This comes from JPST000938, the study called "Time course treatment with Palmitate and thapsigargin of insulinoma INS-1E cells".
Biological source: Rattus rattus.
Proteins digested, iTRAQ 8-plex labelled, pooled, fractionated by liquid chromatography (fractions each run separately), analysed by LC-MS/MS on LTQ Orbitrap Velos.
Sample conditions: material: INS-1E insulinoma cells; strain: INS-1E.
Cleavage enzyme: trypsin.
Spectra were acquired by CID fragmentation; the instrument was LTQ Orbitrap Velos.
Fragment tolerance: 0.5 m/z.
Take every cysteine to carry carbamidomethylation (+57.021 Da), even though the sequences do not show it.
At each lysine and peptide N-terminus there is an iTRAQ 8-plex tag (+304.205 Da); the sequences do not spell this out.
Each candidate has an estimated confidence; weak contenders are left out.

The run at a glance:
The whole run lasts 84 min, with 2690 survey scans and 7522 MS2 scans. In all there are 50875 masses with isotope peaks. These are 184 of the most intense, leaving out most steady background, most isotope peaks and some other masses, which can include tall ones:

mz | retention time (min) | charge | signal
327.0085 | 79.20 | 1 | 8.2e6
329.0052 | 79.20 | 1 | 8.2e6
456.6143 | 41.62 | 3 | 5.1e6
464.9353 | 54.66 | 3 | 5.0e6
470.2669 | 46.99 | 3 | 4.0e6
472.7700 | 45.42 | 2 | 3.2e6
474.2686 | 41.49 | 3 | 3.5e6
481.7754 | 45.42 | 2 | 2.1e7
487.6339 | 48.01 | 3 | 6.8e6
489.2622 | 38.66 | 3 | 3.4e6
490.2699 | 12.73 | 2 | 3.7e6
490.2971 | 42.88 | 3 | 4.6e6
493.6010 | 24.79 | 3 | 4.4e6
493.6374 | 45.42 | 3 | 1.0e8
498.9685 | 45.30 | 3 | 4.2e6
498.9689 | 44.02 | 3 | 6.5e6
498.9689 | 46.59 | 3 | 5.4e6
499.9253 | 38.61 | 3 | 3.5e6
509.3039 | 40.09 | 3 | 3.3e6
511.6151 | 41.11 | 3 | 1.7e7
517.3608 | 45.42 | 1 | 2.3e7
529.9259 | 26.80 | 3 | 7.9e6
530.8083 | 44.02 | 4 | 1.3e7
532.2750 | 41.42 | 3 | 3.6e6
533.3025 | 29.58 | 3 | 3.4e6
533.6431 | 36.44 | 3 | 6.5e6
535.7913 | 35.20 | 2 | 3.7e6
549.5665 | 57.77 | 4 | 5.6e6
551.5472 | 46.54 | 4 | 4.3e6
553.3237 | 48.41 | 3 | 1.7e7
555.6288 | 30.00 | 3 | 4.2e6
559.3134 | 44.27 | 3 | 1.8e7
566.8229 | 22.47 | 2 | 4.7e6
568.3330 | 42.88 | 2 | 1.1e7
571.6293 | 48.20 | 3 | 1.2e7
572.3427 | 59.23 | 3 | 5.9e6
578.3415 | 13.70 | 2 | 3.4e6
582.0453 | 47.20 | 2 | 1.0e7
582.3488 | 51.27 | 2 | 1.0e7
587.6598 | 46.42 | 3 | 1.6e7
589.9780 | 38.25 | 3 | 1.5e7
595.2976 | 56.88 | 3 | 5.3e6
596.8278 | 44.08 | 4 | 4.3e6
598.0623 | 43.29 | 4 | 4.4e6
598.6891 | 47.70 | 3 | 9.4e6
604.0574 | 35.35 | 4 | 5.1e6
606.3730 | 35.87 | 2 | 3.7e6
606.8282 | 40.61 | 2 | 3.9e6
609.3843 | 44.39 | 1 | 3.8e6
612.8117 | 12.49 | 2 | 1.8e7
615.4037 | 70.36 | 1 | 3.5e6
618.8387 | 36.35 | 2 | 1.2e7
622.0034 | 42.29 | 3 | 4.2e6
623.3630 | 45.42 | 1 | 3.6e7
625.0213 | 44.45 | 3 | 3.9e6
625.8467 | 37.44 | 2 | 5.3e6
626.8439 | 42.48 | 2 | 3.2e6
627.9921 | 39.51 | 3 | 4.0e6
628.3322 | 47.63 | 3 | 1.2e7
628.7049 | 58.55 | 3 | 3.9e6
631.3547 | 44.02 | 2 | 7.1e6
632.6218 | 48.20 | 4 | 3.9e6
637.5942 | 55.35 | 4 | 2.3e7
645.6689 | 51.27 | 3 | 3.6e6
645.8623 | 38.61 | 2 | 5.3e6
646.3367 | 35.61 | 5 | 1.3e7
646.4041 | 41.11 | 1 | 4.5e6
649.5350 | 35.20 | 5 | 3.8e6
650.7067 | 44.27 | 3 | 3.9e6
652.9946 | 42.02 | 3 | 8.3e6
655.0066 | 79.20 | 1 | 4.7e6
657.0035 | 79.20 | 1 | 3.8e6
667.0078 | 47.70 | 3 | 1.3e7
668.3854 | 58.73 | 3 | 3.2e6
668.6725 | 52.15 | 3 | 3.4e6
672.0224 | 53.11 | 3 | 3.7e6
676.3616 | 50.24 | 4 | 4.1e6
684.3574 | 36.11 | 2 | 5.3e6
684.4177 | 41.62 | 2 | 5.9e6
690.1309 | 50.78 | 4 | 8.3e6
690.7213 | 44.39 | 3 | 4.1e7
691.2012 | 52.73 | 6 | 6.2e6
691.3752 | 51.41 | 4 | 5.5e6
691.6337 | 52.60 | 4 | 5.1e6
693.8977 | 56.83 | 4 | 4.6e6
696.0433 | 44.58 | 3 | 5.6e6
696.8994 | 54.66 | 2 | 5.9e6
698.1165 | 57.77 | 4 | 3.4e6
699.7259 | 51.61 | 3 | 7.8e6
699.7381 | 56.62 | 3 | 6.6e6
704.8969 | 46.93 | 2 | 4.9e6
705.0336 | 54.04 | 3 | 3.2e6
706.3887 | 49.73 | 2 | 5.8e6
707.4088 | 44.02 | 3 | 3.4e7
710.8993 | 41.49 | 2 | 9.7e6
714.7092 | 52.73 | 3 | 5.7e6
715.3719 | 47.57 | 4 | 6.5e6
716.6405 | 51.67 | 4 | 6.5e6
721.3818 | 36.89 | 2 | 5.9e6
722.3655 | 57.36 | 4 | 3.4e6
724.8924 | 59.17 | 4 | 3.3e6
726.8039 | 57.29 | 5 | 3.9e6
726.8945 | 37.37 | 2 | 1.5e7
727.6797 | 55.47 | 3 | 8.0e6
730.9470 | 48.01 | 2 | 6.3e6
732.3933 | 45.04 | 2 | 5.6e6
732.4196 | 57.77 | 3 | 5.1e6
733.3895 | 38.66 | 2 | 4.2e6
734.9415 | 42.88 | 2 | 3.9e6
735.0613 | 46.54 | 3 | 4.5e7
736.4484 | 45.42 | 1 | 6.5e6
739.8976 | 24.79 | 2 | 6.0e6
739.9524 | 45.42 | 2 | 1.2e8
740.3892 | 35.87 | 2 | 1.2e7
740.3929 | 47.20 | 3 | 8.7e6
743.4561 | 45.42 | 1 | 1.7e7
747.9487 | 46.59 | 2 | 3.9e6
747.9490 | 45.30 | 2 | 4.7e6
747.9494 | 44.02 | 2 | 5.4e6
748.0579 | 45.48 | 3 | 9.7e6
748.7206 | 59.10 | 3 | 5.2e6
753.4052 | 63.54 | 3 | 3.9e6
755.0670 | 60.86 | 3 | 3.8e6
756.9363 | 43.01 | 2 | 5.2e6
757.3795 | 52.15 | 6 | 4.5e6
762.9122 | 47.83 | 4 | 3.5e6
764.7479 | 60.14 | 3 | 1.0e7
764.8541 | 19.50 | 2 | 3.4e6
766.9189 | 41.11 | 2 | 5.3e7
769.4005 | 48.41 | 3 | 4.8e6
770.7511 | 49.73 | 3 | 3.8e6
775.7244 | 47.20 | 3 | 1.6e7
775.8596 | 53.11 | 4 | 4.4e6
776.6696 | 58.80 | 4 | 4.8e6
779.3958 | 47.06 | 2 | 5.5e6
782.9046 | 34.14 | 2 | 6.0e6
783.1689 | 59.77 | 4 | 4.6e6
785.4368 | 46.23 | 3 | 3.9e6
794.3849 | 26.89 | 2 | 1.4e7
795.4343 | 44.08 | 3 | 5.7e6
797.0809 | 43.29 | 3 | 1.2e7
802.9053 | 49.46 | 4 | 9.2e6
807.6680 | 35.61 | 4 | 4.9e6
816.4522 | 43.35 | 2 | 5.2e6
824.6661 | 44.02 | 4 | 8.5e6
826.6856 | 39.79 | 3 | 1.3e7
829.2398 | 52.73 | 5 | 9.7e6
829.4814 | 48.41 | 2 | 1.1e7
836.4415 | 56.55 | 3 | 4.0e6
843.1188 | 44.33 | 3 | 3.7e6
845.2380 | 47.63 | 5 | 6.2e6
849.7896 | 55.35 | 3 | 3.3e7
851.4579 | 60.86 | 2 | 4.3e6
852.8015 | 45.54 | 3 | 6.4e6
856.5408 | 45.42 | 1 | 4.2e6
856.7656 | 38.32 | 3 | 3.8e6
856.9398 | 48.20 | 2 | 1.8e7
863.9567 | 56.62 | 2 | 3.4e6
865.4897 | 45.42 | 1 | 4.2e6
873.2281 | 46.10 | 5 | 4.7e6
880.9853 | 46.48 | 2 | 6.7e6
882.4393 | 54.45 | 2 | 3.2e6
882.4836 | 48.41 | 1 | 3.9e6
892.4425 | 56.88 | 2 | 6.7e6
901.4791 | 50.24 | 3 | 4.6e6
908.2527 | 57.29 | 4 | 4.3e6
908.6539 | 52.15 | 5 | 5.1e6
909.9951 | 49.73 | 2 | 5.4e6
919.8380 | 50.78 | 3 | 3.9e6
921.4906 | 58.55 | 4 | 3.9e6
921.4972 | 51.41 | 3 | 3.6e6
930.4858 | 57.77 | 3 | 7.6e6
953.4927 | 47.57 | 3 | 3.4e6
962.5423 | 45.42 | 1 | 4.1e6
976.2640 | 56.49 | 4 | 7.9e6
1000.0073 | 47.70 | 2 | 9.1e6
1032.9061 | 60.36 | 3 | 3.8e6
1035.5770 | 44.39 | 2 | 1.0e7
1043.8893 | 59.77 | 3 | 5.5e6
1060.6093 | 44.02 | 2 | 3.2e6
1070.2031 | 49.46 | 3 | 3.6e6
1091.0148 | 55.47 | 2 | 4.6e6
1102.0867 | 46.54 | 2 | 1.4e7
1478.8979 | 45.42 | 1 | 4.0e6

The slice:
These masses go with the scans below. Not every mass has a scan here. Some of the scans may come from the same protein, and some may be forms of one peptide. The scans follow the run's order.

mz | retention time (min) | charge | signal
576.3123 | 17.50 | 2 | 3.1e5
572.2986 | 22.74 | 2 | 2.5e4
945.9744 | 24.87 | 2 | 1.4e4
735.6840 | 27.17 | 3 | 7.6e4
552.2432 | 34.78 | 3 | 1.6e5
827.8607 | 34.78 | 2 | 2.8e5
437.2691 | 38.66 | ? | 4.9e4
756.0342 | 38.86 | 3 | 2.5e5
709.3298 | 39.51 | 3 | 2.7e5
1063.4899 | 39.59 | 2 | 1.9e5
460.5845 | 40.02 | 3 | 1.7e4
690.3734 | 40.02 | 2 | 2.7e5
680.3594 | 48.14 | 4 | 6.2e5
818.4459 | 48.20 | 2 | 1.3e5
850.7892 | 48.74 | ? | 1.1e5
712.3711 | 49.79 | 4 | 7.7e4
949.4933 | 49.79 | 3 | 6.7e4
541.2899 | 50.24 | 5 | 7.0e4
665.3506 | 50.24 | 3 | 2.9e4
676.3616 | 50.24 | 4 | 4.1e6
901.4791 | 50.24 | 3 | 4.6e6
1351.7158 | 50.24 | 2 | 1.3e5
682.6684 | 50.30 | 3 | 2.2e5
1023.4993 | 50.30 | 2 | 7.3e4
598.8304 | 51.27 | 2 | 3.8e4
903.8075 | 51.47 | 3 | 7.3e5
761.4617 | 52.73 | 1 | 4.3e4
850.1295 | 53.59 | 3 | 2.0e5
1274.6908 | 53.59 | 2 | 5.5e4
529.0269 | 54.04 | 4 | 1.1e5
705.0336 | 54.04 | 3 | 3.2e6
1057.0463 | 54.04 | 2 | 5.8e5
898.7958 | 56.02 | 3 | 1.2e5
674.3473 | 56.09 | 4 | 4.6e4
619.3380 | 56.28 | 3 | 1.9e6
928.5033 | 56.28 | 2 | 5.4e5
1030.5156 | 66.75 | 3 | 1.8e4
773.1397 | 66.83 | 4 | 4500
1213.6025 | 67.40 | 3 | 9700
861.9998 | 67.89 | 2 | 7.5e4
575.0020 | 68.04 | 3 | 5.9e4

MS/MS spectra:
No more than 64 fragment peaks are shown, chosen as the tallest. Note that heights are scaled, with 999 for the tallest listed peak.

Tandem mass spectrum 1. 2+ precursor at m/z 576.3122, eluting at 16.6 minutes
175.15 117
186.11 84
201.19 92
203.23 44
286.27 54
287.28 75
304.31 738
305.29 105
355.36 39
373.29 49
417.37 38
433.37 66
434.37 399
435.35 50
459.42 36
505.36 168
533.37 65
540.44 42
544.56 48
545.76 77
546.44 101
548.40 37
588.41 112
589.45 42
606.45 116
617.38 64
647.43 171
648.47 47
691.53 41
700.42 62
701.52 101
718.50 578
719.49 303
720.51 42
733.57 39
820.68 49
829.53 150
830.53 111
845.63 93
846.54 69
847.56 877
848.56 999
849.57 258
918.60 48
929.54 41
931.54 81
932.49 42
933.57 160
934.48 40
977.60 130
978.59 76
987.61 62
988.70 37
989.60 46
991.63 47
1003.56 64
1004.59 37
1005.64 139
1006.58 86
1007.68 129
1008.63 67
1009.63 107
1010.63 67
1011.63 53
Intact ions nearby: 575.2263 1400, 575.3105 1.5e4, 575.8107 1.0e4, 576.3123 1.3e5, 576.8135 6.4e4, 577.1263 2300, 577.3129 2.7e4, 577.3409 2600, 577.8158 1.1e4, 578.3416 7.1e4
Peak assignments: 175.15 y1, 304.31 y2, 433.37 y3, 546.44 y4, 647.43 y5, 718.50 y6, 434.37 b1, 505.36 b2, 606.45 b3, 848.56 b5, 977.60 b6, 286.27 y2-18, 287.28 y2-17, 700.42 y6-18, 588.41 b3-18, 701.52 b4-18, 691.53 a4, 435.35 b1 M+1, 648.47 y5 M+1, 849.57 b5 M+1, 978.59 b6 M+1
Proposed sequence: EATIEER
Confidence: 99%
Source protein: WD repeat-containing protein 43 (Wdr43, G3V920, Rattus norvegicus)

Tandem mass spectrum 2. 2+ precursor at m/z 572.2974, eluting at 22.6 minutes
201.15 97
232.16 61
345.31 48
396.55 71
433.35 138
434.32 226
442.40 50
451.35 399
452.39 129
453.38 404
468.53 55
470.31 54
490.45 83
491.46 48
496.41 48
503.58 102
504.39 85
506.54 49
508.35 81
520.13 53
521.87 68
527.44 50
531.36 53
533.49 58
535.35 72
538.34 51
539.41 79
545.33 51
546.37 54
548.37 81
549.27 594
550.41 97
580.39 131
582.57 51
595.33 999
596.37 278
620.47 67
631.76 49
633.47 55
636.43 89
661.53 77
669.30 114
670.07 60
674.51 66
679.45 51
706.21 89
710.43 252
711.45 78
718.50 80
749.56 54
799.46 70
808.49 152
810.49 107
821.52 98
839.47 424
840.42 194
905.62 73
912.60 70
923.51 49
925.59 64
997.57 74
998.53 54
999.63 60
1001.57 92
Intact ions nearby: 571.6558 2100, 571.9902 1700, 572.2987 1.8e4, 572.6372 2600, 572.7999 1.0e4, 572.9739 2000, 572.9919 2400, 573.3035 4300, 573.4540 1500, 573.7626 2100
Peak assignments: 232.16 y2, 345.31 y3, 508.35 y4, 595.33 y5, 710.43 y6, 434.32 b1, 549.27 b2, 636.43 b3, 799.46 b4, 912.60 b5, 531.36 b2-18, 550.41 b2 M+1, 596.37 y5 M+1, 711.45 y6 M+1
Proposed sequence: EDSYLGR
Confidence: 60%
Source protein: Sulfhydryl oxidase 1 (Qsox1, Q6IUU3, Rattus norvegicus), if the peptide is right

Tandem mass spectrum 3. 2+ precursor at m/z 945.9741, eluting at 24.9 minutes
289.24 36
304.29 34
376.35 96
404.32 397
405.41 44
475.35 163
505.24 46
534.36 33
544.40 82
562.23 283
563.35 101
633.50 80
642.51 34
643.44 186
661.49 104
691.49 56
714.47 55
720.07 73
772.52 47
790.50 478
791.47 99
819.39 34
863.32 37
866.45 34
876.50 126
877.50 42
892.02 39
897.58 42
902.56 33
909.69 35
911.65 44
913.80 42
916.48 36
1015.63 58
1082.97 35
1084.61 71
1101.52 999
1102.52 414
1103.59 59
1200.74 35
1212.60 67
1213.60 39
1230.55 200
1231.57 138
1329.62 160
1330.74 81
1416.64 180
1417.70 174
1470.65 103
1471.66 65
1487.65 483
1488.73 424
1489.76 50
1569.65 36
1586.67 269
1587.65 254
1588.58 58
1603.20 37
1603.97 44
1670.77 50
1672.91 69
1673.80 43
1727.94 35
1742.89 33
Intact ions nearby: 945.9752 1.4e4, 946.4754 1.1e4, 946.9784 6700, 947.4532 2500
Peak assignments: 289.24 y2, 505.24 y4, 562.23 y5, 691.49 y6, 819.39 y7, 876.50 y8, 1101.52 y10, 1230.55 y11, 1329.62 y12, 1416.64 y13, 1487.65 y14, 404.32 b1, 475.35 b2, 661.49 b4, 790.50 b5, 1015.63 b7, 1200.74 b9, 1084.61 y10-17, 1212.60 y11-18, 1470.65 y14-17, 544.40 b3-18, 643.44 b4-18, 772.52 b5-18, 376.35 a1, 534.36 a3, 633.50 a4, 405.41 b1 M+1, 563.35 y5 M+1, 791.47 b5 M+1, 877.50 y8 M+1, 1102.52 y10 M+1, 1231.57 y11 M+1, 1330.74 y12 M+1, 1417.70 y13 M+1, 1471.66 y14-17 M+1, 1488.73 y14 M+1
Proposed sequence: VASVEPQGQEGSENR
Confidence: 99%
Source protein: Myomegalin (Pde4dip, Q9WUJ3, Rattus norvegicus)

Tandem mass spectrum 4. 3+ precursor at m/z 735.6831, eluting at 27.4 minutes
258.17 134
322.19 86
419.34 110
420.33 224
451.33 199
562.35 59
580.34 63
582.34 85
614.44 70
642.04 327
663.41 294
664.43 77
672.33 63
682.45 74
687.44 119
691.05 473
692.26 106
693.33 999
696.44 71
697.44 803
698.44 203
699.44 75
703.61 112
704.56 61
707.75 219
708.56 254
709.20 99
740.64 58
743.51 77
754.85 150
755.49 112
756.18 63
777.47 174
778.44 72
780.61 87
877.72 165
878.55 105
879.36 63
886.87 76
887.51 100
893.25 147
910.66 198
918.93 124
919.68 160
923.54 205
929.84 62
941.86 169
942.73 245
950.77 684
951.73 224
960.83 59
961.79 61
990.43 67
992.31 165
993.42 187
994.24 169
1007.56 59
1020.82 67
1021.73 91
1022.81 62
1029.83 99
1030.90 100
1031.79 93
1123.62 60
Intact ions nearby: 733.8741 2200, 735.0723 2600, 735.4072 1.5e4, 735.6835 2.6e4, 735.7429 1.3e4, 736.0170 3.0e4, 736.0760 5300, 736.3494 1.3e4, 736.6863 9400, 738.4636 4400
Peak assignments: none made
Proposed sequence: no reliable match

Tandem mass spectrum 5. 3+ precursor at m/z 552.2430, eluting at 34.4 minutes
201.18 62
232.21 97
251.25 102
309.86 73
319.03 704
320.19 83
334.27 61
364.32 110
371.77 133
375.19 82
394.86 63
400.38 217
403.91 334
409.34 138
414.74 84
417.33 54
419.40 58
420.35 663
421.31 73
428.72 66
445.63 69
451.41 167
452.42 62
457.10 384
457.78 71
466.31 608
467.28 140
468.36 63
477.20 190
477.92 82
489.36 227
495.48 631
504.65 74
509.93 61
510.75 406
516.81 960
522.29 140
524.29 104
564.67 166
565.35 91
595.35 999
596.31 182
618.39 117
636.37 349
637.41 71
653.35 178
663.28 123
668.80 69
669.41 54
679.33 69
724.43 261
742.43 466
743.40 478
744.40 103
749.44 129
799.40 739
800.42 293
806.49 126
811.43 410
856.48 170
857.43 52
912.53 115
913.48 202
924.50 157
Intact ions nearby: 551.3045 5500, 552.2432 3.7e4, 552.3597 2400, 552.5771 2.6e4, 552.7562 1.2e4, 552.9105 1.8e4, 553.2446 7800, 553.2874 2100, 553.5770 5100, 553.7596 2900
Peak assignments: 232.21 y2, 466.31 y4, 742.43 y6, 371.77 y6^2, 799.40 y7, 400.38 y7^2, 912.53 y8, 618.39 y10^2, 420.35 b1, 743.40 b3, 856.48 b4, 913.48 b5, 668.80 b8^2, 457.10 y8^2 or b5^2, 595.35 y5 or b7^2, 421.31 b1 M+1, 467.28 y4 M+1, 744.40 b3 M+1, 800.42 y7 M+1, 857.43 b4 M+1
Proposed sequence: DCM[+31.9898]LGM[+15.9949]EFSGR
Confidence: 85%
Source protein: Fatty acid synthase (Fasn, P12785, Rattus norvegicus)

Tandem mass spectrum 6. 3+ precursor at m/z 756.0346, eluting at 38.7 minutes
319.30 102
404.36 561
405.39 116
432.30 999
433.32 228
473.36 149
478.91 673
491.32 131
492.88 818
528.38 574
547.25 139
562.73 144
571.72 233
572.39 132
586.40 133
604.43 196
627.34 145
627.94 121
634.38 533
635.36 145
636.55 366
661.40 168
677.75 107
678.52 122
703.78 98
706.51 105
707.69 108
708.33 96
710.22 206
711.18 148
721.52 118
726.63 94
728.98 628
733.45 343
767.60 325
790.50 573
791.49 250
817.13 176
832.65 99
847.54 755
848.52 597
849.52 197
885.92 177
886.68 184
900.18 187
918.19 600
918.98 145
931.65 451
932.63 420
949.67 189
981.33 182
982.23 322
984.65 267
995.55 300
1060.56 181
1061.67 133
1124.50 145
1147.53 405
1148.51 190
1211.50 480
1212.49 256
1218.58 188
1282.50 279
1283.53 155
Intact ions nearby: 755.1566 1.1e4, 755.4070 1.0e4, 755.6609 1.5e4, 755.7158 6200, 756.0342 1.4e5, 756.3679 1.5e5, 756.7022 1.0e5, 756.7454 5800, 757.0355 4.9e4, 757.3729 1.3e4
Peak assignments: 319.30 y3, 432.30 y4, 547.25 y5, 634.38 y6, 733.45 y7, 995.55 y9, 1124.50 y10, 1211.50 y11, 1282.50 y12, 404.36 b1, 491.32 b2, 604.43 b3, 661.40 b4, 790.50 b5, 847.54 b6, 984.65 b7, 492.88 b7^2, 528.38 b8^2, 571.72 b9^2, 636.55 b10^2, 767.60 b12^2, 817.13 b13^2, 918.19 b15^2, 473.36 b2-18, 586.40 b3-18, 627.34 b10-18^2, 710.22 b11^2 or y13^2, 405.39 b1 M+1, 433.32 y4 M+1, 635.36 y6 M+1, 791.49 b5 M+1, 1212.49 y11 M+1, 1283.53 y12 M+1
Proposed sequence: VSIGEGHASEM[+15.9949]DVSDLGSR
Confidence: 99%
Source protein: Single Ig IL-1-related receptor (Sigirr, Q4V892, Rattus norvegicus)

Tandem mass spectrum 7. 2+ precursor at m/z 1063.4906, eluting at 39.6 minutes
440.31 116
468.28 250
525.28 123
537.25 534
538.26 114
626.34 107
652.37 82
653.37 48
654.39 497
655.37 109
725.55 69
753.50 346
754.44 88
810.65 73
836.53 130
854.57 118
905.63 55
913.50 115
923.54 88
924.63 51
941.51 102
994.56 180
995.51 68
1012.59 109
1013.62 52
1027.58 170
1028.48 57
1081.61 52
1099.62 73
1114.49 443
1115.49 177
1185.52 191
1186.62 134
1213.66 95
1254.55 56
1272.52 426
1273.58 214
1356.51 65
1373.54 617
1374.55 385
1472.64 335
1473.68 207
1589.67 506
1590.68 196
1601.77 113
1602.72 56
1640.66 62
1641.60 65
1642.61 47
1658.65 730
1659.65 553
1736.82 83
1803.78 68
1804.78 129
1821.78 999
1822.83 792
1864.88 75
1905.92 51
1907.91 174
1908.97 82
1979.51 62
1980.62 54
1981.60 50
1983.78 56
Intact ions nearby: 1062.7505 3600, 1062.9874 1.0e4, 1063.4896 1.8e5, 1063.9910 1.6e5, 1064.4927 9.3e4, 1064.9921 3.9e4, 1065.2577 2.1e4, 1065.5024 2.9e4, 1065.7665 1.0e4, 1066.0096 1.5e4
Peak assignments: 537.25 y4, 652.37 y5, 1027.58 y8, 1114.49 y9, 1185.52 y10, 1272.52 y11, 1373.54 y12, 1472.64 y13, 1601.77 y14, 1658.65 y15, 468.28 b1, 525.28 b2, 654.39 b3, 854.57 b5, 941.51 b6, 1012.59 b7, 1099.62 b8, 1213.66 b9, 1589.67 b12, 1736.82 b13, 1864.88 b14, 1254.55 y11-18, 1640.66 y15-18, 836.53 b5-18, 923.54 b6-18, 994.56 b7-18, 1081.61 b8-18, 440.31 a1, 626.34 a3, 725.55 a4, 753.50 b4 or y6, 913.50 a6 or y7, 538.26 y4 M+1, 655.37 b3 M+1, 924.63 b6-18 M+1, 1013.62 b7 M+1, 1028.48 y8 M+1, 1115.49 y9 M+1, 1186.62 y10 M+1, 1273.58 y11 M+1, 1374.55 y12 M+1, 1473.68 y13 M+1, 1590.68 b12 M+1, 1602.72 y14 M+1, 1659.65 y15 M+1
Proposed sequence: YGEVTSASNCTDFQSR
Confidence: 99%
Source protein: Serine--tRNA ligase, mitochondrial (Sars2, D3ZM09, Rattus norvegicus)

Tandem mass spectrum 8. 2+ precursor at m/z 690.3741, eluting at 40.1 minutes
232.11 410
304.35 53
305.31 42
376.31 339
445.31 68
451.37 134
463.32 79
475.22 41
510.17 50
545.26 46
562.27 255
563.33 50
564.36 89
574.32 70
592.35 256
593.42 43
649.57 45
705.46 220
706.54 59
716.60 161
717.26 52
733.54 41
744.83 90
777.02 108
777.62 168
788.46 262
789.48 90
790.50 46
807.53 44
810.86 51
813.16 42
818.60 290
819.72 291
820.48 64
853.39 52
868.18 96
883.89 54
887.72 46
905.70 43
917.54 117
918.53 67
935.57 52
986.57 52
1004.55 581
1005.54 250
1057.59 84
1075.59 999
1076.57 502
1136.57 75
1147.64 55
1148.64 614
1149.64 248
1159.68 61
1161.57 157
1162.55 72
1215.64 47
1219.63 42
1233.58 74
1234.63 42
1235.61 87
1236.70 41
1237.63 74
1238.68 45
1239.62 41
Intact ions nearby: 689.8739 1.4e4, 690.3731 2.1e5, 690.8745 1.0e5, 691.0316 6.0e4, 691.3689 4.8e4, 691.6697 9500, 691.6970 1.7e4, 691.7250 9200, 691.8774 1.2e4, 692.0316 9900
Peak assignments: 232.11 y2, 475.22 y4, 562.27 y5, 788.46 y7, 917.54 y8, 1004.55 y9, 376.31 b1, 463.32 b2, 592.35 b3, 705.46 b4, 818.60 b5, 905.70 b6, 1148.64 b8, 545.26 y5-17, 986.57 y9-18, 445.31 b2-18, 574.32 b3-18, 564.36 a3, 563.33 y5 M+1, 593.42 b3 M+1, 706.54 b4 M+1, 789.48 y7 M+1, 918.53 y8 M+1, 1005.54 y9 M+1, 1149.64 b8 M+1
Proposed sequence: ASELLSQDGR
Confidence: 99%
Source protein: Serine/threonine-protein phosphatase 2A 56 kDa regulatory subunit (Ppp2r5c, A0A8I6A0C3, Rattus norvegicus)

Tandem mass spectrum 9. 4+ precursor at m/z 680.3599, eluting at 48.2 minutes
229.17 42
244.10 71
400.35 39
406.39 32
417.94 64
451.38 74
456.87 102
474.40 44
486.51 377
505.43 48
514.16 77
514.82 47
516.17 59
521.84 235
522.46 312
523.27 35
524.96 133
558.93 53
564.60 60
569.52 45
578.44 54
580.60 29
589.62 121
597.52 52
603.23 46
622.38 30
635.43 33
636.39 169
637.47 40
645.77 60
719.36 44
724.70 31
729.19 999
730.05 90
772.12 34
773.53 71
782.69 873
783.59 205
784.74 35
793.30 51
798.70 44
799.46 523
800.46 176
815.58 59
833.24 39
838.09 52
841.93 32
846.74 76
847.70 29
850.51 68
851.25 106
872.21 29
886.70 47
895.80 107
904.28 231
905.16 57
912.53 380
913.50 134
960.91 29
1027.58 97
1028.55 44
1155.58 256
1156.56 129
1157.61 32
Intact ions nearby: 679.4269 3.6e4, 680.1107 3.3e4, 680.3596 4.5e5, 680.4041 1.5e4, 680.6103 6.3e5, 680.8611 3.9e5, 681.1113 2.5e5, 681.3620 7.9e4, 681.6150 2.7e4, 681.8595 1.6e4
Peak assignments: 451.38 y1, 564.60 y2, 474.40 y5^2, 524.96 y6^2, 589.62 y7^2, 782.69 y10^2, 522.46 y10^3, 846.74 y11^2, 904.28 y12^2, 406.39 b1, 636.39 b3, 799.46 b4, 912.53 b5, 456.87 b5^2, 1027.58 b6, 1155.58 b7, 637.47 b3 M+1, 800.46 b4 M+1, 913.50 b5 M+1, 1028.55 b6 M+1, 1156.56 b7 M+1
Proposed sequence: TDDYLDQP[+15.9949]CLETINRIK
Confidence: 75%
Source protein: Rab GDP dissociation inhibitor alpha (Gdi1, P50398, Rattus norvegicus), if the peptide is right

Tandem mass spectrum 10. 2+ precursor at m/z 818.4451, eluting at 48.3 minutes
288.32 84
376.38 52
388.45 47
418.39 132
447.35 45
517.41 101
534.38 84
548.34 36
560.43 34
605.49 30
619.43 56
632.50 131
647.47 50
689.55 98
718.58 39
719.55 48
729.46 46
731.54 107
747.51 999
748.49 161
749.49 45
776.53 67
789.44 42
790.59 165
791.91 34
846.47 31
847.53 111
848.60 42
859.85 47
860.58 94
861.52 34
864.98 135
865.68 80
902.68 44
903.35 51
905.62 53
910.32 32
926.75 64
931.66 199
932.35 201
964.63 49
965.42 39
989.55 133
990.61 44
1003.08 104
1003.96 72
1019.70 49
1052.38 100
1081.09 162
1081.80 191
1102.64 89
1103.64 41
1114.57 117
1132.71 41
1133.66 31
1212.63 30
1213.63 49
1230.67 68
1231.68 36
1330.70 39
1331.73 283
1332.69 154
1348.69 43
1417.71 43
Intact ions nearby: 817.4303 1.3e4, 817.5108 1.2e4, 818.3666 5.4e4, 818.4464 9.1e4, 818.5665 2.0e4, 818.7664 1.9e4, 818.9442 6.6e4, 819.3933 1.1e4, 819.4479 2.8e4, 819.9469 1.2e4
Peak assignments: 288.32 y2, 731.54 y6, 860.58 y7, 989.55 y8, 1102.64 y9, 1230.67 y10, 534.38 b2, 647.47 b3, 776.53 b4, 905.62 b5, 1019.70 b6, 1132.71 b7, 1348.69 b9, 1212.63 y10-18, 1213.63 y10-17, 517.41 b2-17, 1330.70 b9-18, 1331.73 b9-17, 619.43 a3, 861.52 y7 M+1, 990.61 y8 M+1, 1103.64 y9 M+1, 1133.66 b7 M+1, 1231.68 y10 M+1, 1332.69 b9-17 M+1
Proposed sequence: TQLEENISELR
Confidence: 99%
Source protein: MICOS complex subunit (Apoo, M0R7V3, Rattus norvegicus)

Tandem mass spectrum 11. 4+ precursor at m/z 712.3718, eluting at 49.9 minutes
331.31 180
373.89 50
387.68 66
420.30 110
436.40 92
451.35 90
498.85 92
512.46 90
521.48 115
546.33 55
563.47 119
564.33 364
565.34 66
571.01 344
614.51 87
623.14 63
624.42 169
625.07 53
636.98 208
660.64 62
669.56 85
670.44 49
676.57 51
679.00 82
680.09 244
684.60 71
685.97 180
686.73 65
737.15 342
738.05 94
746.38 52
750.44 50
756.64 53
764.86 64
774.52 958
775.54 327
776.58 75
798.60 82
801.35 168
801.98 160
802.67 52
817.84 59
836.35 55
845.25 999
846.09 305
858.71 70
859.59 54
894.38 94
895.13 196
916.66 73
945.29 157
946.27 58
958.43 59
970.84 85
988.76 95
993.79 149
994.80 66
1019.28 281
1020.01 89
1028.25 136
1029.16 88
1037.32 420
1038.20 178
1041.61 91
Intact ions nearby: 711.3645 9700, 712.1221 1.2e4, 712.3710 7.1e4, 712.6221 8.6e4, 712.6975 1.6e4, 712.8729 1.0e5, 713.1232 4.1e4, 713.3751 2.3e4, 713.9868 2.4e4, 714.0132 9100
Peak assignments: 498.85 y5^2, 563.47 y6^2, 636.98 y7^2, 737.15 y9^2, 801.35 y10^2, 845.25 y11^2, 894.38 y12^2, 945.29 y13^2, 988.76 y14^2, 1037.32 y15^2, 420.30 b1, 564.33 b3, 774.52 b5, 958.43 b7, 1028.25 y15-18^2, 546.33 b3-18, 1041.61 b8-18, 614.51 b10-18^2, 679.00 b11-18^2, 565.34 b3 M+1, 775.54 b5 M+1
Proposed sequence: DSGPLPSTVSEAEFEEIM[+15.9949]KR
Confidence: 99%
Source protein: Cleavage and polyadenylation specificity factor subunit 7 (Cpsf7, Q5XI29, Rattus norvegicus)

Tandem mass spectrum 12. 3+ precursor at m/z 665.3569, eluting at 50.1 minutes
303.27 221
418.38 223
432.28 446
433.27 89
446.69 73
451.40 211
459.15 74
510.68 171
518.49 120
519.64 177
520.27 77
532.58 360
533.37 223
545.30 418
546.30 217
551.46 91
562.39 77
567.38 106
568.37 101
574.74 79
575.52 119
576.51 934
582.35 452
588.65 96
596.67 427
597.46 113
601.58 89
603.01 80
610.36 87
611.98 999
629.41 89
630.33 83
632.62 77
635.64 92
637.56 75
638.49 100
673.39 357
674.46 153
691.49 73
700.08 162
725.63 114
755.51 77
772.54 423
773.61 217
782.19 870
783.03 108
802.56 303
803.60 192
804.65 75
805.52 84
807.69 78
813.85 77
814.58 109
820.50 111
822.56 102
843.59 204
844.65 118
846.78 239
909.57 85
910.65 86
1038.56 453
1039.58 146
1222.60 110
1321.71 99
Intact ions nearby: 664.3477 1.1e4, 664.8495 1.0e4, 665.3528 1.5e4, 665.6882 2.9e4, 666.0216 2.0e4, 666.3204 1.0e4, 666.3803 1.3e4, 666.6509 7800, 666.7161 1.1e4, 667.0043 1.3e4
Peak assignments: 303.27 y2, 432.28 y3, 545.30 y4, 673.39 y5, 772.54 y6, 843.59 y7, 418.38 b1, 822.56 b4, 909.57 b5, 1038.56 b6, 576.51 b7^2, 1222.60 b8, 611.98 b8^2, 1321.71 b9, 725.63 b10^2, 782.19 b11^2, 846.78 b12^2, 910.65 b13^2, 755.51 y6-17, 805.52 b4-17, 567.38 b7-18^2, 603.01 b8-18^2, 518.49 a2, 433.27 y3 M+1, 674.46 y5 M+1, 773.61 y6 M+1, 844.65 y7 M+1, 1039.58 b6 M+1
Proposed sequence: IQM[+15.9949]ESELAVQLEQR
Confidence: 99%
Source protein: LYST-interacting protein 8 (Cntrob, B2BKZ0, Rattus norvegicus)

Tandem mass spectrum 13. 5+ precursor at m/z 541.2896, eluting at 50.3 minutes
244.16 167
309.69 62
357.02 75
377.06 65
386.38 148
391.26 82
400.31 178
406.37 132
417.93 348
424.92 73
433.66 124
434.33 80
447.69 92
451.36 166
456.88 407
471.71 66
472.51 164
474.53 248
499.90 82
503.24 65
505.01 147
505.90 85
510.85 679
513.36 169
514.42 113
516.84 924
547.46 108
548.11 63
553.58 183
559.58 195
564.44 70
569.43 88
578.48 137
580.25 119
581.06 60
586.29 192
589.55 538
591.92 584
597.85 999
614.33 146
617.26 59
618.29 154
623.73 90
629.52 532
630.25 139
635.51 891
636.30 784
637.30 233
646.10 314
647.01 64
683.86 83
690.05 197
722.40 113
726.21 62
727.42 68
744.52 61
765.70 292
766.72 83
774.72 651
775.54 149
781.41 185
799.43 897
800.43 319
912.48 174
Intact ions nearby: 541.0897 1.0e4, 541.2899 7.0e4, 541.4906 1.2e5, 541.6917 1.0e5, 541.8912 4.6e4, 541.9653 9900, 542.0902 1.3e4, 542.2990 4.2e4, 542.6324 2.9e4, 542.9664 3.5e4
Peak assignments: 451.36 y1, 564.44 y2, 417.93 y4^2, 474.53 y5^2, 589.55 y7^2, 646.10 y8^2, 726.21 y9^2, 774.72 y10^2, 516.84 y10^3, 559.58 y11^3, 597.85 y12^3, 635.51 y13^3, 690.05 y14^3, 406.37 b1, 799.43 b4, 912.48 b5, 434.33 y1-17, 547.46 y2-17, 503.24 b2-18, 781.41 b4-18, 800.43 b4 M+1
Proposed sequence: TDDYLDQPCLETINRIK
Confidence: 99%
Source protein: Rab GDP dissociation inhibitor alpha (Gdi1, P50398, Rattus norvegicus)

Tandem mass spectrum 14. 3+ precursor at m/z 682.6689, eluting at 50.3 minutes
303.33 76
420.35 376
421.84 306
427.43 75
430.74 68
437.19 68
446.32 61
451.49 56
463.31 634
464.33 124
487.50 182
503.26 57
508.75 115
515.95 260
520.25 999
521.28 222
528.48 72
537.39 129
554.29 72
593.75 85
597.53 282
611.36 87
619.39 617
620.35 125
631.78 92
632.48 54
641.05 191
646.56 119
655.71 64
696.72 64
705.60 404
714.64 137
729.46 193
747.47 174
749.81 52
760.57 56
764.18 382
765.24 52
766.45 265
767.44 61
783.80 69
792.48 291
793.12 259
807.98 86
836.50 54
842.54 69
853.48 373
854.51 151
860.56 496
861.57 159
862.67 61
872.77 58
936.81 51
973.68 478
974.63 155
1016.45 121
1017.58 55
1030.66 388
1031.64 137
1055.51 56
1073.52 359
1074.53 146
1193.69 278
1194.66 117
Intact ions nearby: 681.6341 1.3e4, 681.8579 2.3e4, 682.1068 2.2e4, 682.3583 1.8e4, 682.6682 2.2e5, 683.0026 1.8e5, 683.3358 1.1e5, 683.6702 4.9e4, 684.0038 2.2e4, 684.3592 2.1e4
Peak assignments: 303.33 y2, 463.31 y3, 520.25 y4, 619.39 y5, 766.45 y6, 853.48 y7, 427.43 y7^2, 1016.45 y8, 508.75 y8^2, 1073.52 y9, 537.39 y9^2, 593.75 y10^2, 420.35 b1, 646.56 b3, 747.47 b4, 860.56 b5, 973.68 b6, 487.50 b6^2, 1030.66 b7, 515.95 b7^2, 1193.69 b8, 597.53 b8^2, 641.05 b9^2, 714.64 b10^2, 764.18 b11^2, 792.48 b12^2, 446.32 y3-17, 503.26 y4-17, 836.50 y7-17, 1055.51 y9-18, 528.48 y9-18^2, 729.46 b4-18, 842.54 b5-18, 705.60 b10-18^2, 464.33 y3 M+1, 521.28 y4 M+1, 620.35 y5 M+1, 767.44 y6 M+1, 854.51 y7 M+1, 861.57 b5 M+1, 974.63 b6 M+1, 1017.58 y8 M+1, 1031.64 b7 M+1, 1074.53 y9 M+1, 1194.66 b8 M+1
Proposed sequence: DPETLLGYSM[+15.9949]VGCQR
Confidence: 99%
Source protein: Fatty acid synthase (Fasn, P12785, Rattus norvegicus)

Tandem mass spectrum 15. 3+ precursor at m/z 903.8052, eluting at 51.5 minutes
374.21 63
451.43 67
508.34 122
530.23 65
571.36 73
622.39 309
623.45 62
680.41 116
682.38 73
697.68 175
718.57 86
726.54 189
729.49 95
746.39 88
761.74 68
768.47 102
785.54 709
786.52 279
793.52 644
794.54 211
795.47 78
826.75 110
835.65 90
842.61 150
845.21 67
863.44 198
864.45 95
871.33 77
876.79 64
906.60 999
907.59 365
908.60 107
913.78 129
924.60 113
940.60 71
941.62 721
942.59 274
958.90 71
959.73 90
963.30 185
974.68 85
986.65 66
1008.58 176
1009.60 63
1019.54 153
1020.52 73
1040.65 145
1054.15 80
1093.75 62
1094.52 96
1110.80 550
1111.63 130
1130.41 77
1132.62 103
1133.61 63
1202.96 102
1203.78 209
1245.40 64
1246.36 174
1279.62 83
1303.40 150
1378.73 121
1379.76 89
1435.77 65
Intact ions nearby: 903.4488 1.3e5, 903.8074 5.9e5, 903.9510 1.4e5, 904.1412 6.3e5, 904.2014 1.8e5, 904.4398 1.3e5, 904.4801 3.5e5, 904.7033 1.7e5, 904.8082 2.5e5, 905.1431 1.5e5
Peak assignments: none made
Proposed sequence: unknown

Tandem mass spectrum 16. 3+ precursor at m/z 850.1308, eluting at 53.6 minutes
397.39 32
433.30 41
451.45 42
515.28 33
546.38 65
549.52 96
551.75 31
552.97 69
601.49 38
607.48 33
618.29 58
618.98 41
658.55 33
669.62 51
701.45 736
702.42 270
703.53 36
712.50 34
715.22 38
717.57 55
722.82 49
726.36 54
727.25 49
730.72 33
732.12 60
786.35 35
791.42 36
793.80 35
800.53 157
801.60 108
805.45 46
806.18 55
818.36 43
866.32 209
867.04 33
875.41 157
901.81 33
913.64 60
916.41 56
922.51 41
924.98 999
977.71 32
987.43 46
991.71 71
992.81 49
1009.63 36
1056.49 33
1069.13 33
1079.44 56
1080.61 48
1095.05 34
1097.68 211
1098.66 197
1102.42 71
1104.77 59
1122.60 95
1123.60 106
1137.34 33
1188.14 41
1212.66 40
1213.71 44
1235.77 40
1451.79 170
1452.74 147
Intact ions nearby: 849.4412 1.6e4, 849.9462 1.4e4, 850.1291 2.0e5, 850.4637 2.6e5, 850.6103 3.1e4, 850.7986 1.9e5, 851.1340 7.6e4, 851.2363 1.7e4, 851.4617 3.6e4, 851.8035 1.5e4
Peak assignments: 701.45 y6, 800.53 y7, 913.64 y8, 1097.68 y10, 549.52 y10^2, 1212.66 y11, 433.30 b1, 546.38 b2, 922.51 b6, 1009.63 b7, 1122.60 b8, 1235.77 b9, 1451.79 b11, 875.41 b14^2, 924.98 b15^2, 1137.34 b19^2, 1104.77 b8-18, 866.32 b14-18^2, 702.42 y6 M+1, 1452.74 b11 M+1
Proposed sequence: QLSTSTSILTDPSLVPEQATR
Confidence: 99%
Source protein: Carbohydrate-responsive element-binding protein (Mlxipl, Q8VIP2, Rattus norvegicus)

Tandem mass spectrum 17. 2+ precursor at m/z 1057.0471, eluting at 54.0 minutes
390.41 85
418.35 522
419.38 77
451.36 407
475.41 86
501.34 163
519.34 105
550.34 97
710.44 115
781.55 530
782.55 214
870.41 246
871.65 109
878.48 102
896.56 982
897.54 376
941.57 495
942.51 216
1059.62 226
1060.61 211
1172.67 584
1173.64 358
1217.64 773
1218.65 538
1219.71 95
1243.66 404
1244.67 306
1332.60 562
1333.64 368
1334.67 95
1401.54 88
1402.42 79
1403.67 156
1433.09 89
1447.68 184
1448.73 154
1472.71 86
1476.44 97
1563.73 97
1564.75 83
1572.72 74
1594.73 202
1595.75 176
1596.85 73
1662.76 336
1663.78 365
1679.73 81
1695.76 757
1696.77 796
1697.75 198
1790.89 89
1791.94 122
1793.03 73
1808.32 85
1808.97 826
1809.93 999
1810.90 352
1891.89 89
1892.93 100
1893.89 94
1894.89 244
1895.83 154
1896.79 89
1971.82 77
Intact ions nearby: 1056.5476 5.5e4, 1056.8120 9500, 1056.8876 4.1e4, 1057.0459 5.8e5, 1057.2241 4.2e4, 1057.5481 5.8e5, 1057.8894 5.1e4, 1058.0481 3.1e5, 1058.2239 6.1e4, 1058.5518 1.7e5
Peak assignments: 451.36 y1, 550.34 y2, 710.44 y3, 870.41 y4, 941.57 y5, 1217.64 y7, 1332.60 y8, 1447.68 y9, 1594.73 y10, 1695.76 y11, 418.35 b1, 519.34 b2, 781.55 b4, 896.56 b5, 1059.62 b6, 1172.67 b7, 1243.66 b8, 1403.67 b9, 1563.73 b10, 1662.76 b11, 501.34 b2-18, 878.48 b5-18, 390.41 a1, 419.38 b1 M+1, 782.55 b4 M+1, 897.54 b5 M+1, 942.51 y5 M+1, 1173.64 b7 M+1, 1218.65 y7 M+1, 1244.67 b8 M+1, 1333.64 y8 M+1, 1448.73 y9 M+1, 1564.75 b10 M+1, 1595.75 y10 M+1, 1663.78 b11 M+1, 1696.77 y11 M+1
Proposed sequence: ITFDDYIACCVK
Confidence: 99%
Source protein: Sorcin (Sri, A0ABK0LNI2, Rattus norvegicus)

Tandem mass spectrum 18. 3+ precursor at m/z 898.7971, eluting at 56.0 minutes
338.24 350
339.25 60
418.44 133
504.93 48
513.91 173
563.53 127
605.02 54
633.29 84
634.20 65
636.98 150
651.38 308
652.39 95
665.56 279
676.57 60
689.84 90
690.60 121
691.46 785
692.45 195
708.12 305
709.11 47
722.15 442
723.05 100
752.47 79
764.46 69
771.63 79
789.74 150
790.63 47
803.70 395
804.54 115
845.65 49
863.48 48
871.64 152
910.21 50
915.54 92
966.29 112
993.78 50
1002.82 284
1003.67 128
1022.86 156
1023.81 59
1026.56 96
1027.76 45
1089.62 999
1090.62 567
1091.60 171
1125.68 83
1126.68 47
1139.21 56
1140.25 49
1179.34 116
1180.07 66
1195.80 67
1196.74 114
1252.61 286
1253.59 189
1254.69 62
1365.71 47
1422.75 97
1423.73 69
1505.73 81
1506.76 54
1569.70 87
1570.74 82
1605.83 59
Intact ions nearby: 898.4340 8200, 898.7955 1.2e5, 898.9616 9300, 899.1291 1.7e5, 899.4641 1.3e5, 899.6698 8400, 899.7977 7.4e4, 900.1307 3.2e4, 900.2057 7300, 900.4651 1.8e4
Peak assignments: 338.24 y2, 651.38 y5, 764.46 y6, 1089.62 y9, 1252.61 y10, 1365.71 y11, 1422.75 y12, 1569.70 y13, 1002.82 y17^2, 1139.21 y20^2, 418.44 b1, 691.46 b4, 1026.56 b7, 513.91 b7^2, 1125.68 b8, 563.53 b8^2, 636.98 b9^2, 665.56 b10^2, 722.15 b11^2, 1605.83 b12, 803.70 b12^2, 966.29 b15^2, 1022.86 b16^2, 1179.34 b19^2, 633.29 y5-18, 993.78 y17-18^2, 871.64 b6-18, 652.39 y5 M+1, 692.45 b4 M+1, 1027.76 b7 M+1, 1090.62 y9 M+1, 1126.68 b8 M+1, 1253.59 y10 M+1, 1423.73 y12 M+1, 1570.74 y13 M+1
Proposed sequence: LGTDPTHVM[+15.9949]GLYPDLLPTDYR
Confidence: 99%
Source protein: VPS39 subunit of HOPS complex (Vps39, A0A0G2KA50, Rattus norvegicus)

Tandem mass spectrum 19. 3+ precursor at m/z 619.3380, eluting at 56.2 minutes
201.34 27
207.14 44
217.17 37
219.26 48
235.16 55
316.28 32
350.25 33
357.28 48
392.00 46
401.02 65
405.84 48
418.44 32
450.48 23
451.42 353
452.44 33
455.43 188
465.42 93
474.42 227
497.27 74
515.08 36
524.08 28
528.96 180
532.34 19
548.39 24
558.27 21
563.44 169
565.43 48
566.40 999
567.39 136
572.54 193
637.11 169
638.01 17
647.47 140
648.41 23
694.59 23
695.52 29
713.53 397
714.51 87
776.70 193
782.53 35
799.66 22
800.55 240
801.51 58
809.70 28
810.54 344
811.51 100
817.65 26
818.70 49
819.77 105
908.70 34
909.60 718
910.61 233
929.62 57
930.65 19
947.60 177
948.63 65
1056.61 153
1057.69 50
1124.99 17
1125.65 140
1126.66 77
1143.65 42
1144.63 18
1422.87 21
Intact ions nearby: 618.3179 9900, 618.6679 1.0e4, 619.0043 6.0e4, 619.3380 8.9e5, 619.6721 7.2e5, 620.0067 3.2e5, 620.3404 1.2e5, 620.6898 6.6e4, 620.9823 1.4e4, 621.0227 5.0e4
Peak assignments: 451.42 y1, 566.40 y2, 713.53 y3, 357.28 y3^2, 800.55 y4, 401.02 y4^2, 947.60 y5, 474.42 y5^2, 524.08 y6^2, 418.44 b1, 532.34 b2, 647.47 b3, 810.54 b4, 909.60 b5, 455.43 b5^2, 1056.61 b6, 528.96 b6^2, 1143.65 b7, 572.54 b7^2, 548.39 y2-18, 695.52 y3-18, 929.62 y5-18, 465.42 y5-18^2, 1125.65 b7-18, 563.44 b7-18^2, 637.11 b8-18^2, 694.59 b9-18^2, 452.44 y1 M+1, 567.39 y2 M+1, 648.41 b3 M+1, 714.51 y3 M+1, 801.51 y4 M+1, 811.51 b4 M+1, 910.61 b5 M+1, 930.65 y5-18 M+1, 948.63 y5 M+1, 1057.69 b6 M+1, 1144.63 b7 M+1
Proposed sequence: LNDYVFSFDK
Confidence: 99%
Source protein: Arginine--tRNA ligase, cytoplasmic (Rars1, P40329, Rattus norvegicus)

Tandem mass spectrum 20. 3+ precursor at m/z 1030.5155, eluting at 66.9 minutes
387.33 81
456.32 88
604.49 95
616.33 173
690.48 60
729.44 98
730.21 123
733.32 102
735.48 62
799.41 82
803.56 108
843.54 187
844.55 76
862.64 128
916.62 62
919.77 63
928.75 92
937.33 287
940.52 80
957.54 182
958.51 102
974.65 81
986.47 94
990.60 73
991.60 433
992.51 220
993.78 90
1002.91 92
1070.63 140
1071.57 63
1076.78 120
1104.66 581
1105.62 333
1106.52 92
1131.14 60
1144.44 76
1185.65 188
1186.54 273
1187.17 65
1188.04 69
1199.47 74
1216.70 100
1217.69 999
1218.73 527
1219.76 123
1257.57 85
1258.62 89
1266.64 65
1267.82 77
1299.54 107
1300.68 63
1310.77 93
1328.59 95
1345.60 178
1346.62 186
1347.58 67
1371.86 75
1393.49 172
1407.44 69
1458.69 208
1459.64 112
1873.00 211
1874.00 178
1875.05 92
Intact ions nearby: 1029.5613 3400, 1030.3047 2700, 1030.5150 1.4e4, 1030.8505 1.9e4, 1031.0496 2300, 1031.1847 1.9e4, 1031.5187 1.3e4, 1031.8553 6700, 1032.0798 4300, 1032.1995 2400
Peak assignments: 456.32 y4, 616.33 y5, 729.44 y6, 843.54 y7, 957.54 y8, 1070.63 y9, 1185.65 y10, 1345.60 y11, 1458.69 y12, 730.21 y12^2, 1873.00 y16, 937.33 y16^2, 993.78 y17^2, 604.49 b3, 862.64 b5, 991.60 b6, 1104.66 b7, 1217.69 b8, 1371.86 b10, 940.52 y8-17, 1328.59 y11-17, 958.51 y8 M+1, 992.51 b6 M+1, 1071.57 y9 M+1, 1105.62 b7 M+1, 1218.73 b8 M+1, 1346.62 y11 M+1, 1459.64 y12 M+1, 1874.00 y16 M+1
Proposed sequence: GIEEEEILPGFILCDLNNLCHSGR
Confidence: 99%
Source protein: G1 to S phase transition 1 (Gspt1, M0RC00, Rattus norvegicus)

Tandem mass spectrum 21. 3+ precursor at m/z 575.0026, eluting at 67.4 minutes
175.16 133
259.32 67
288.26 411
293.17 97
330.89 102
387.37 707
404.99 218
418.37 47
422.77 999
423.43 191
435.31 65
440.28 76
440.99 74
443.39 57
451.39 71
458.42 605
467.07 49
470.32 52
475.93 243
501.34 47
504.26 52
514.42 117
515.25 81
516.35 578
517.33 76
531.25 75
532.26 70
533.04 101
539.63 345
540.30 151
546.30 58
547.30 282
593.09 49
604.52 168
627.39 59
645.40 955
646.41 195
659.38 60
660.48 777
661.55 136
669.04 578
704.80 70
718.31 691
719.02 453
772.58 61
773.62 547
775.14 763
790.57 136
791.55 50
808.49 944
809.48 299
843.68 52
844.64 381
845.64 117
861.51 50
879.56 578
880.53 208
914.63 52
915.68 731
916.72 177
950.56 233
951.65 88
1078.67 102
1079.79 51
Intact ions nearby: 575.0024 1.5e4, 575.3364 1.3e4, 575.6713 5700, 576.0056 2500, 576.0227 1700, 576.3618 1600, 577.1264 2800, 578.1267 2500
Peak assignments: 175.16 y1, 288.26 y2, 387.37 y3, 516.35 y4, 645.40 y5, 808.49 y6, 404.99 y6^2, 879.56 y7, 440.28 y7^2, 950.56 y8, 475.93 y8^2, 418.37 b1, 547.30 b2, 660.48 b3, 330.89 b3^2, 773.62 b4, 844.64 b5, 915.68 b6, 458.42 b6^2, 1078.67 b7, 540.30 b7^2, 604.52 b8^2, 669.04 b9^2, 718.31 b10^2, 775.14 b11^2, 627.39 y5-18, 861.51 y7-18, 517.33 y4 M+1, 646.41 y5 M+1, 661.55 b3 M+1, 809.48 y6 M+1, 845.64 b5 M+1, 880.53 y7 M+1, 916.72 b6 M+1, 951.65 y8 M+1, 1079.79 b7 M+1
Proposed sequence: LELLAAYEEVIR
Confidence: 99%
Source protein: Drebrin (Dbn1, Q07266, Rattus norvegicus)

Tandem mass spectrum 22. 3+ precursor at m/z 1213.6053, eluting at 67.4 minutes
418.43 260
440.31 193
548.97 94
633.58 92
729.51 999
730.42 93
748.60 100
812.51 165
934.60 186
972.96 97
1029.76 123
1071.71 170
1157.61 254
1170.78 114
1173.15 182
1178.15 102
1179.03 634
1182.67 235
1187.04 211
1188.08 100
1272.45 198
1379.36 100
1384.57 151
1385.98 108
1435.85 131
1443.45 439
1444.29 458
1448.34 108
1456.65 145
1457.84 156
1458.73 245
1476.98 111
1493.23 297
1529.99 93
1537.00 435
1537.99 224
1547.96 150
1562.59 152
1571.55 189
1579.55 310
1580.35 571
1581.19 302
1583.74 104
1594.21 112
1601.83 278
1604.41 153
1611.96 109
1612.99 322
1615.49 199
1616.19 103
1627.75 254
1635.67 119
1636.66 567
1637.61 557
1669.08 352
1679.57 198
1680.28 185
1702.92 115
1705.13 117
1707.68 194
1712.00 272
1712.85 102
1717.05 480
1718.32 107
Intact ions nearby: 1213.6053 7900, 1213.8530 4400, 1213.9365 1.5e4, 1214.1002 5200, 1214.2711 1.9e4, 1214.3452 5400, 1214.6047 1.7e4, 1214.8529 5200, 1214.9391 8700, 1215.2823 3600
Peak assignments: 548.97 y9^2, 1456.65 y12, 1571.55 y13, 972.96 y17^2, 418.43 b1, 748.60 b5, 1435.85 b12, 1272.45 b22^2, 934.60 b7 or b16^2, 1457.84 y12 M+1
Proposed sequence: LSSVGGETSLAEM[+15.9949]IATLSDACEREFGFLATR
Confidence: 65%
Source protein: Kinase D-interacting substrate of 220 kDa (Kidins220, Q9EQG6, Rattus norvegicus), if the peptide is right

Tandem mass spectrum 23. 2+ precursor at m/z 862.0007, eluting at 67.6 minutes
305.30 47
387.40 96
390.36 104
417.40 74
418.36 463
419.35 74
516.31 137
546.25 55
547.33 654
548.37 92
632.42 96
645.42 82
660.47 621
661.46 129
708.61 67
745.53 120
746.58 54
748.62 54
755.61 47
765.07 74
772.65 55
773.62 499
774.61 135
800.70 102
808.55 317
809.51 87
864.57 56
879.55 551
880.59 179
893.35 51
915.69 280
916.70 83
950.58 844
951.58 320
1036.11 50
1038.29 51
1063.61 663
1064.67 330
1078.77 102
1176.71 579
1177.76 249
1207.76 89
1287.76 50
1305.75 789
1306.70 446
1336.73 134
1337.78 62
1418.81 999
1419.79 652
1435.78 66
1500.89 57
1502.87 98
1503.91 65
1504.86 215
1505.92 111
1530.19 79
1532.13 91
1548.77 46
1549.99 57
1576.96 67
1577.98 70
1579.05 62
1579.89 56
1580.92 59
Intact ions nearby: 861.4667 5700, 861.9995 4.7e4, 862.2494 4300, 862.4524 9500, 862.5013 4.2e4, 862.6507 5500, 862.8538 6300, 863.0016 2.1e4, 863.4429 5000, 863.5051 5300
The same neutral mass as scan 21, in a different charge state and at about the same time. Shared peaks include that scan's b6, b7, y3, y4, y5, y6, y7 and y8.
Peak assignments: 387.40 y3, 516.31 y4, 645.42 y5, 808.55 y6, 879.55 y7, 950.58 y8, 1063.61 y9, 1176.71 y10, 1305.75 y11, 418.36 b1, 547.33 b2, 660.47 b3, 773.62 b4, 915.69 b6, 1078.77 b7, 1207.76 b8, 1336.73 b9, 1435.78 b10, 1287.76 y11-18, 755.61 b4-18, 390.36 a1, 632.42 a3, 745.53 a4, 419.35 b1 M+1, 548.37 b2 M+1, 661.46 b3 M+1, 774.61 b4 M+1, 809.51 y6 M+1, 880.59 y7 M+1, 916.70 b6 M+1, 951.58 y8 M+1, 1064.67 y9 M+1, 1177.76 y10 M+1, 1306.70 y11 M+1, 1337.78 b9 M+1
Proposed sequence: LELLAAYEEVIR
Confidence: 99%
Source protein: Drebrin (Dbn1, Q07266, Rattus norvegicus)

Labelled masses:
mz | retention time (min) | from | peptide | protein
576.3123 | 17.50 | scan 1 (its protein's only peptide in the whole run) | EATIEER | Wdr43 (rests on one peptide)
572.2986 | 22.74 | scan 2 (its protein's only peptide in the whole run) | EDSYLGR (uncertain) | Qsox1, if the peptide is right (rests on one peptide)
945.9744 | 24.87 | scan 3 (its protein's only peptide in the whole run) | VASVEPQGQEGSENR | Pde4dip (rests on one peptide)
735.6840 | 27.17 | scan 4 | unassigned | -
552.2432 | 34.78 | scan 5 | DCM[+31.9898]LGM[+15.9949]EFSGR | Fasn
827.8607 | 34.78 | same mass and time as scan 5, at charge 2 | DCM[+31.9898]LGM[+15.9949]EFSGR | Fasn
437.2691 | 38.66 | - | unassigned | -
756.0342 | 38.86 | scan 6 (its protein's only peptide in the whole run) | VSIGEGHASEM[+15.9949]DVSDLGSR | Sigirr (rests on one peptide)
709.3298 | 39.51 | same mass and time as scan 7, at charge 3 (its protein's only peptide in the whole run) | YGEVTSASNCTDFQSR | Sars2 (rests on one peptide)
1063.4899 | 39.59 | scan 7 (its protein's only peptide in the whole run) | YGEVTSASNCTDFQSR | Sars2 (rests on one peptide)
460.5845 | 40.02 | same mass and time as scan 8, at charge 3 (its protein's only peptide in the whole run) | ASELLSQDGR | Ppp2r5c (rests on one peptide)
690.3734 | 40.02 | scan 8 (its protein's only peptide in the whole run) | ASELLSQDGR | Ppp2r5c (rests on one peptide)
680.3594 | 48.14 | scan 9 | TDDYLDQP[+15.9949]CLETINRIK (uncertain) | Gdi1, if the peptide is right
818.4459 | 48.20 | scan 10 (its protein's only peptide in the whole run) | TQLEENISELR | Apoo (rests on one peptide)
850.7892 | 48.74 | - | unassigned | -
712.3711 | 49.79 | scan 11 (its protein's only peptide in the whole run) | DSGPLPSTVSEAEFEEIM[+15.9949]KR | Cpsf7 (rests on one peptide)
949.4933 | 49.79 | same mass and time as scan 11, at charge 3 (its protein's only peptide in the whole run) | DSGPLPSTVSEAEFEEIM[+15.9949]KR | Cpsf7 (rests on one peptide)
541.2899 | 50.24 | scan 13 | TDDYLDQPCLETINRIK | Gdi1
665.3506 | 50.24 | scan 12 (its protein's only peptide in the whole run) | IQM[+15.9949]ESELAVQLEQR | Cntrob (rests on one peptide)
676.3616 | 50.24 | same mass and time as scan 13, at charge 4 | TDDYLDQPCLETINRIK | Gdi1
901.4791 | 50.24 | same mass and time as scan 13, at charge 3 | TDDYLDQPCLETINRIK | Gdi1
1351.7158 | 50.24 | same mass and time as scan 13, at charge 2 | TDDYLDQPCLETINRIK | Gdi1
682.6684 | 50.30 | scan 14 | DPETLLGYSM[+15.9949]VGCQR | Fasn
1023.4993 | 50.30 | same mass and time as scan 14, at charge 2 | DPETLLGYSM[+15.9949]VGCQR | Fasn
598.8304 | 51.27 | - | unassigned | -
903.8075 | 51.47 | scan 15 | unassigned | -
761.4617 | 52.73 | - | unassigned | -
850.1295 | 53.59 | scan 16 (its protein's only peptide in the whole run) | QLSTSTSILTDPSLVPEQATR | Mlxipl (rests on one peptide)
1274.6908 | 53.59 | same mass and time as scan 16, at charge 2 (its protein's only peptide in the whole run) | QLSTSTSILTDPSLVPEQATR | Mlxipl (rests on one peptide)
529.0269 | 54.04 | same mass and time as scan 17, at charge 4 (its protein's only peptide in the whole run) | ITFDDYIACCVK | Sri (rests on one peptide)
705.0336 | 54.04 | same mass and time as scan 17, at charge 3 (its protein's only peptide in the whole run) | ITFDDYIACCVK | Sri (rests on one peptide)
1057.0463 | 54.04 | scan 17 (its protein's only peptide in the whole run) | ITFDDYIACCVK | Sri (rests on one peptide)
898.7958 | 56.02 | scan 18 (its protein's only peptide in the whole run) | LGTDPTHVM[+15.9949]GLYPDLLPTDYR | Vps39 (rests on one peptide)
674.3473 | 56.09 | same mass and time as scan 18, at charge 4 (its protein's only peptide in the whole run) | LGTDPTHVM[+15.9949]GLYPDLLPTDYR | Vps39 (rests on one peptide)
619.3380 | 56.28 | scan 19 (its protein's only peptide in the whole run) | LNDYVFSFDK | Rars1 (rests on one peptide)
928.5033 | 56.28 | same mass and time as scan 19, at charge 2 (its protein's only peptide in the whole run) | LNDYVFSFDK | Rars1 (rests on one peptide)
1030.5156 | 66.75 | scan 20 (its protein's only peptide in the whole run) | GIEEEEILPGFILCDLNNLCHSGR | Gspt1 (rests on one peptide)
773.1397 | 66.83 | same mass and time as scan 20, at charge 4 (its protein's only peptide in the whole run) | GIEEEEILPGFILCDLNNLCHSGR | Gspt1 (rests on one peptide)
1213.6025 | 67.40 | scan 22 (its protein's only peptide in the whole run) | LSSVGGETSLAEM[+15.9949]IATLSDACEREFGFLATR (uncertain) | Kidins220, if the peptide is right (rests on one peptide)
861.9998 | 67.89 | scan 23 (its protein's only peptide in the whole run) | LELLAAYEEVIR | Dbn1 (rests on one peptide)
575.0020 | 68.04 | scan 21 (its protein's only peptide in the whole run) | LELLAAYEEVIR | Dbn1 (rests on one peptide)

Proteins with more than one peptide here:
- Scans 5 and 14: 2 peptides of Fatty acid synthase (Fasn, P12785, Rattus norvegicus). These scans cover residues 123-137 and 1590-1600 of its 2505 residues.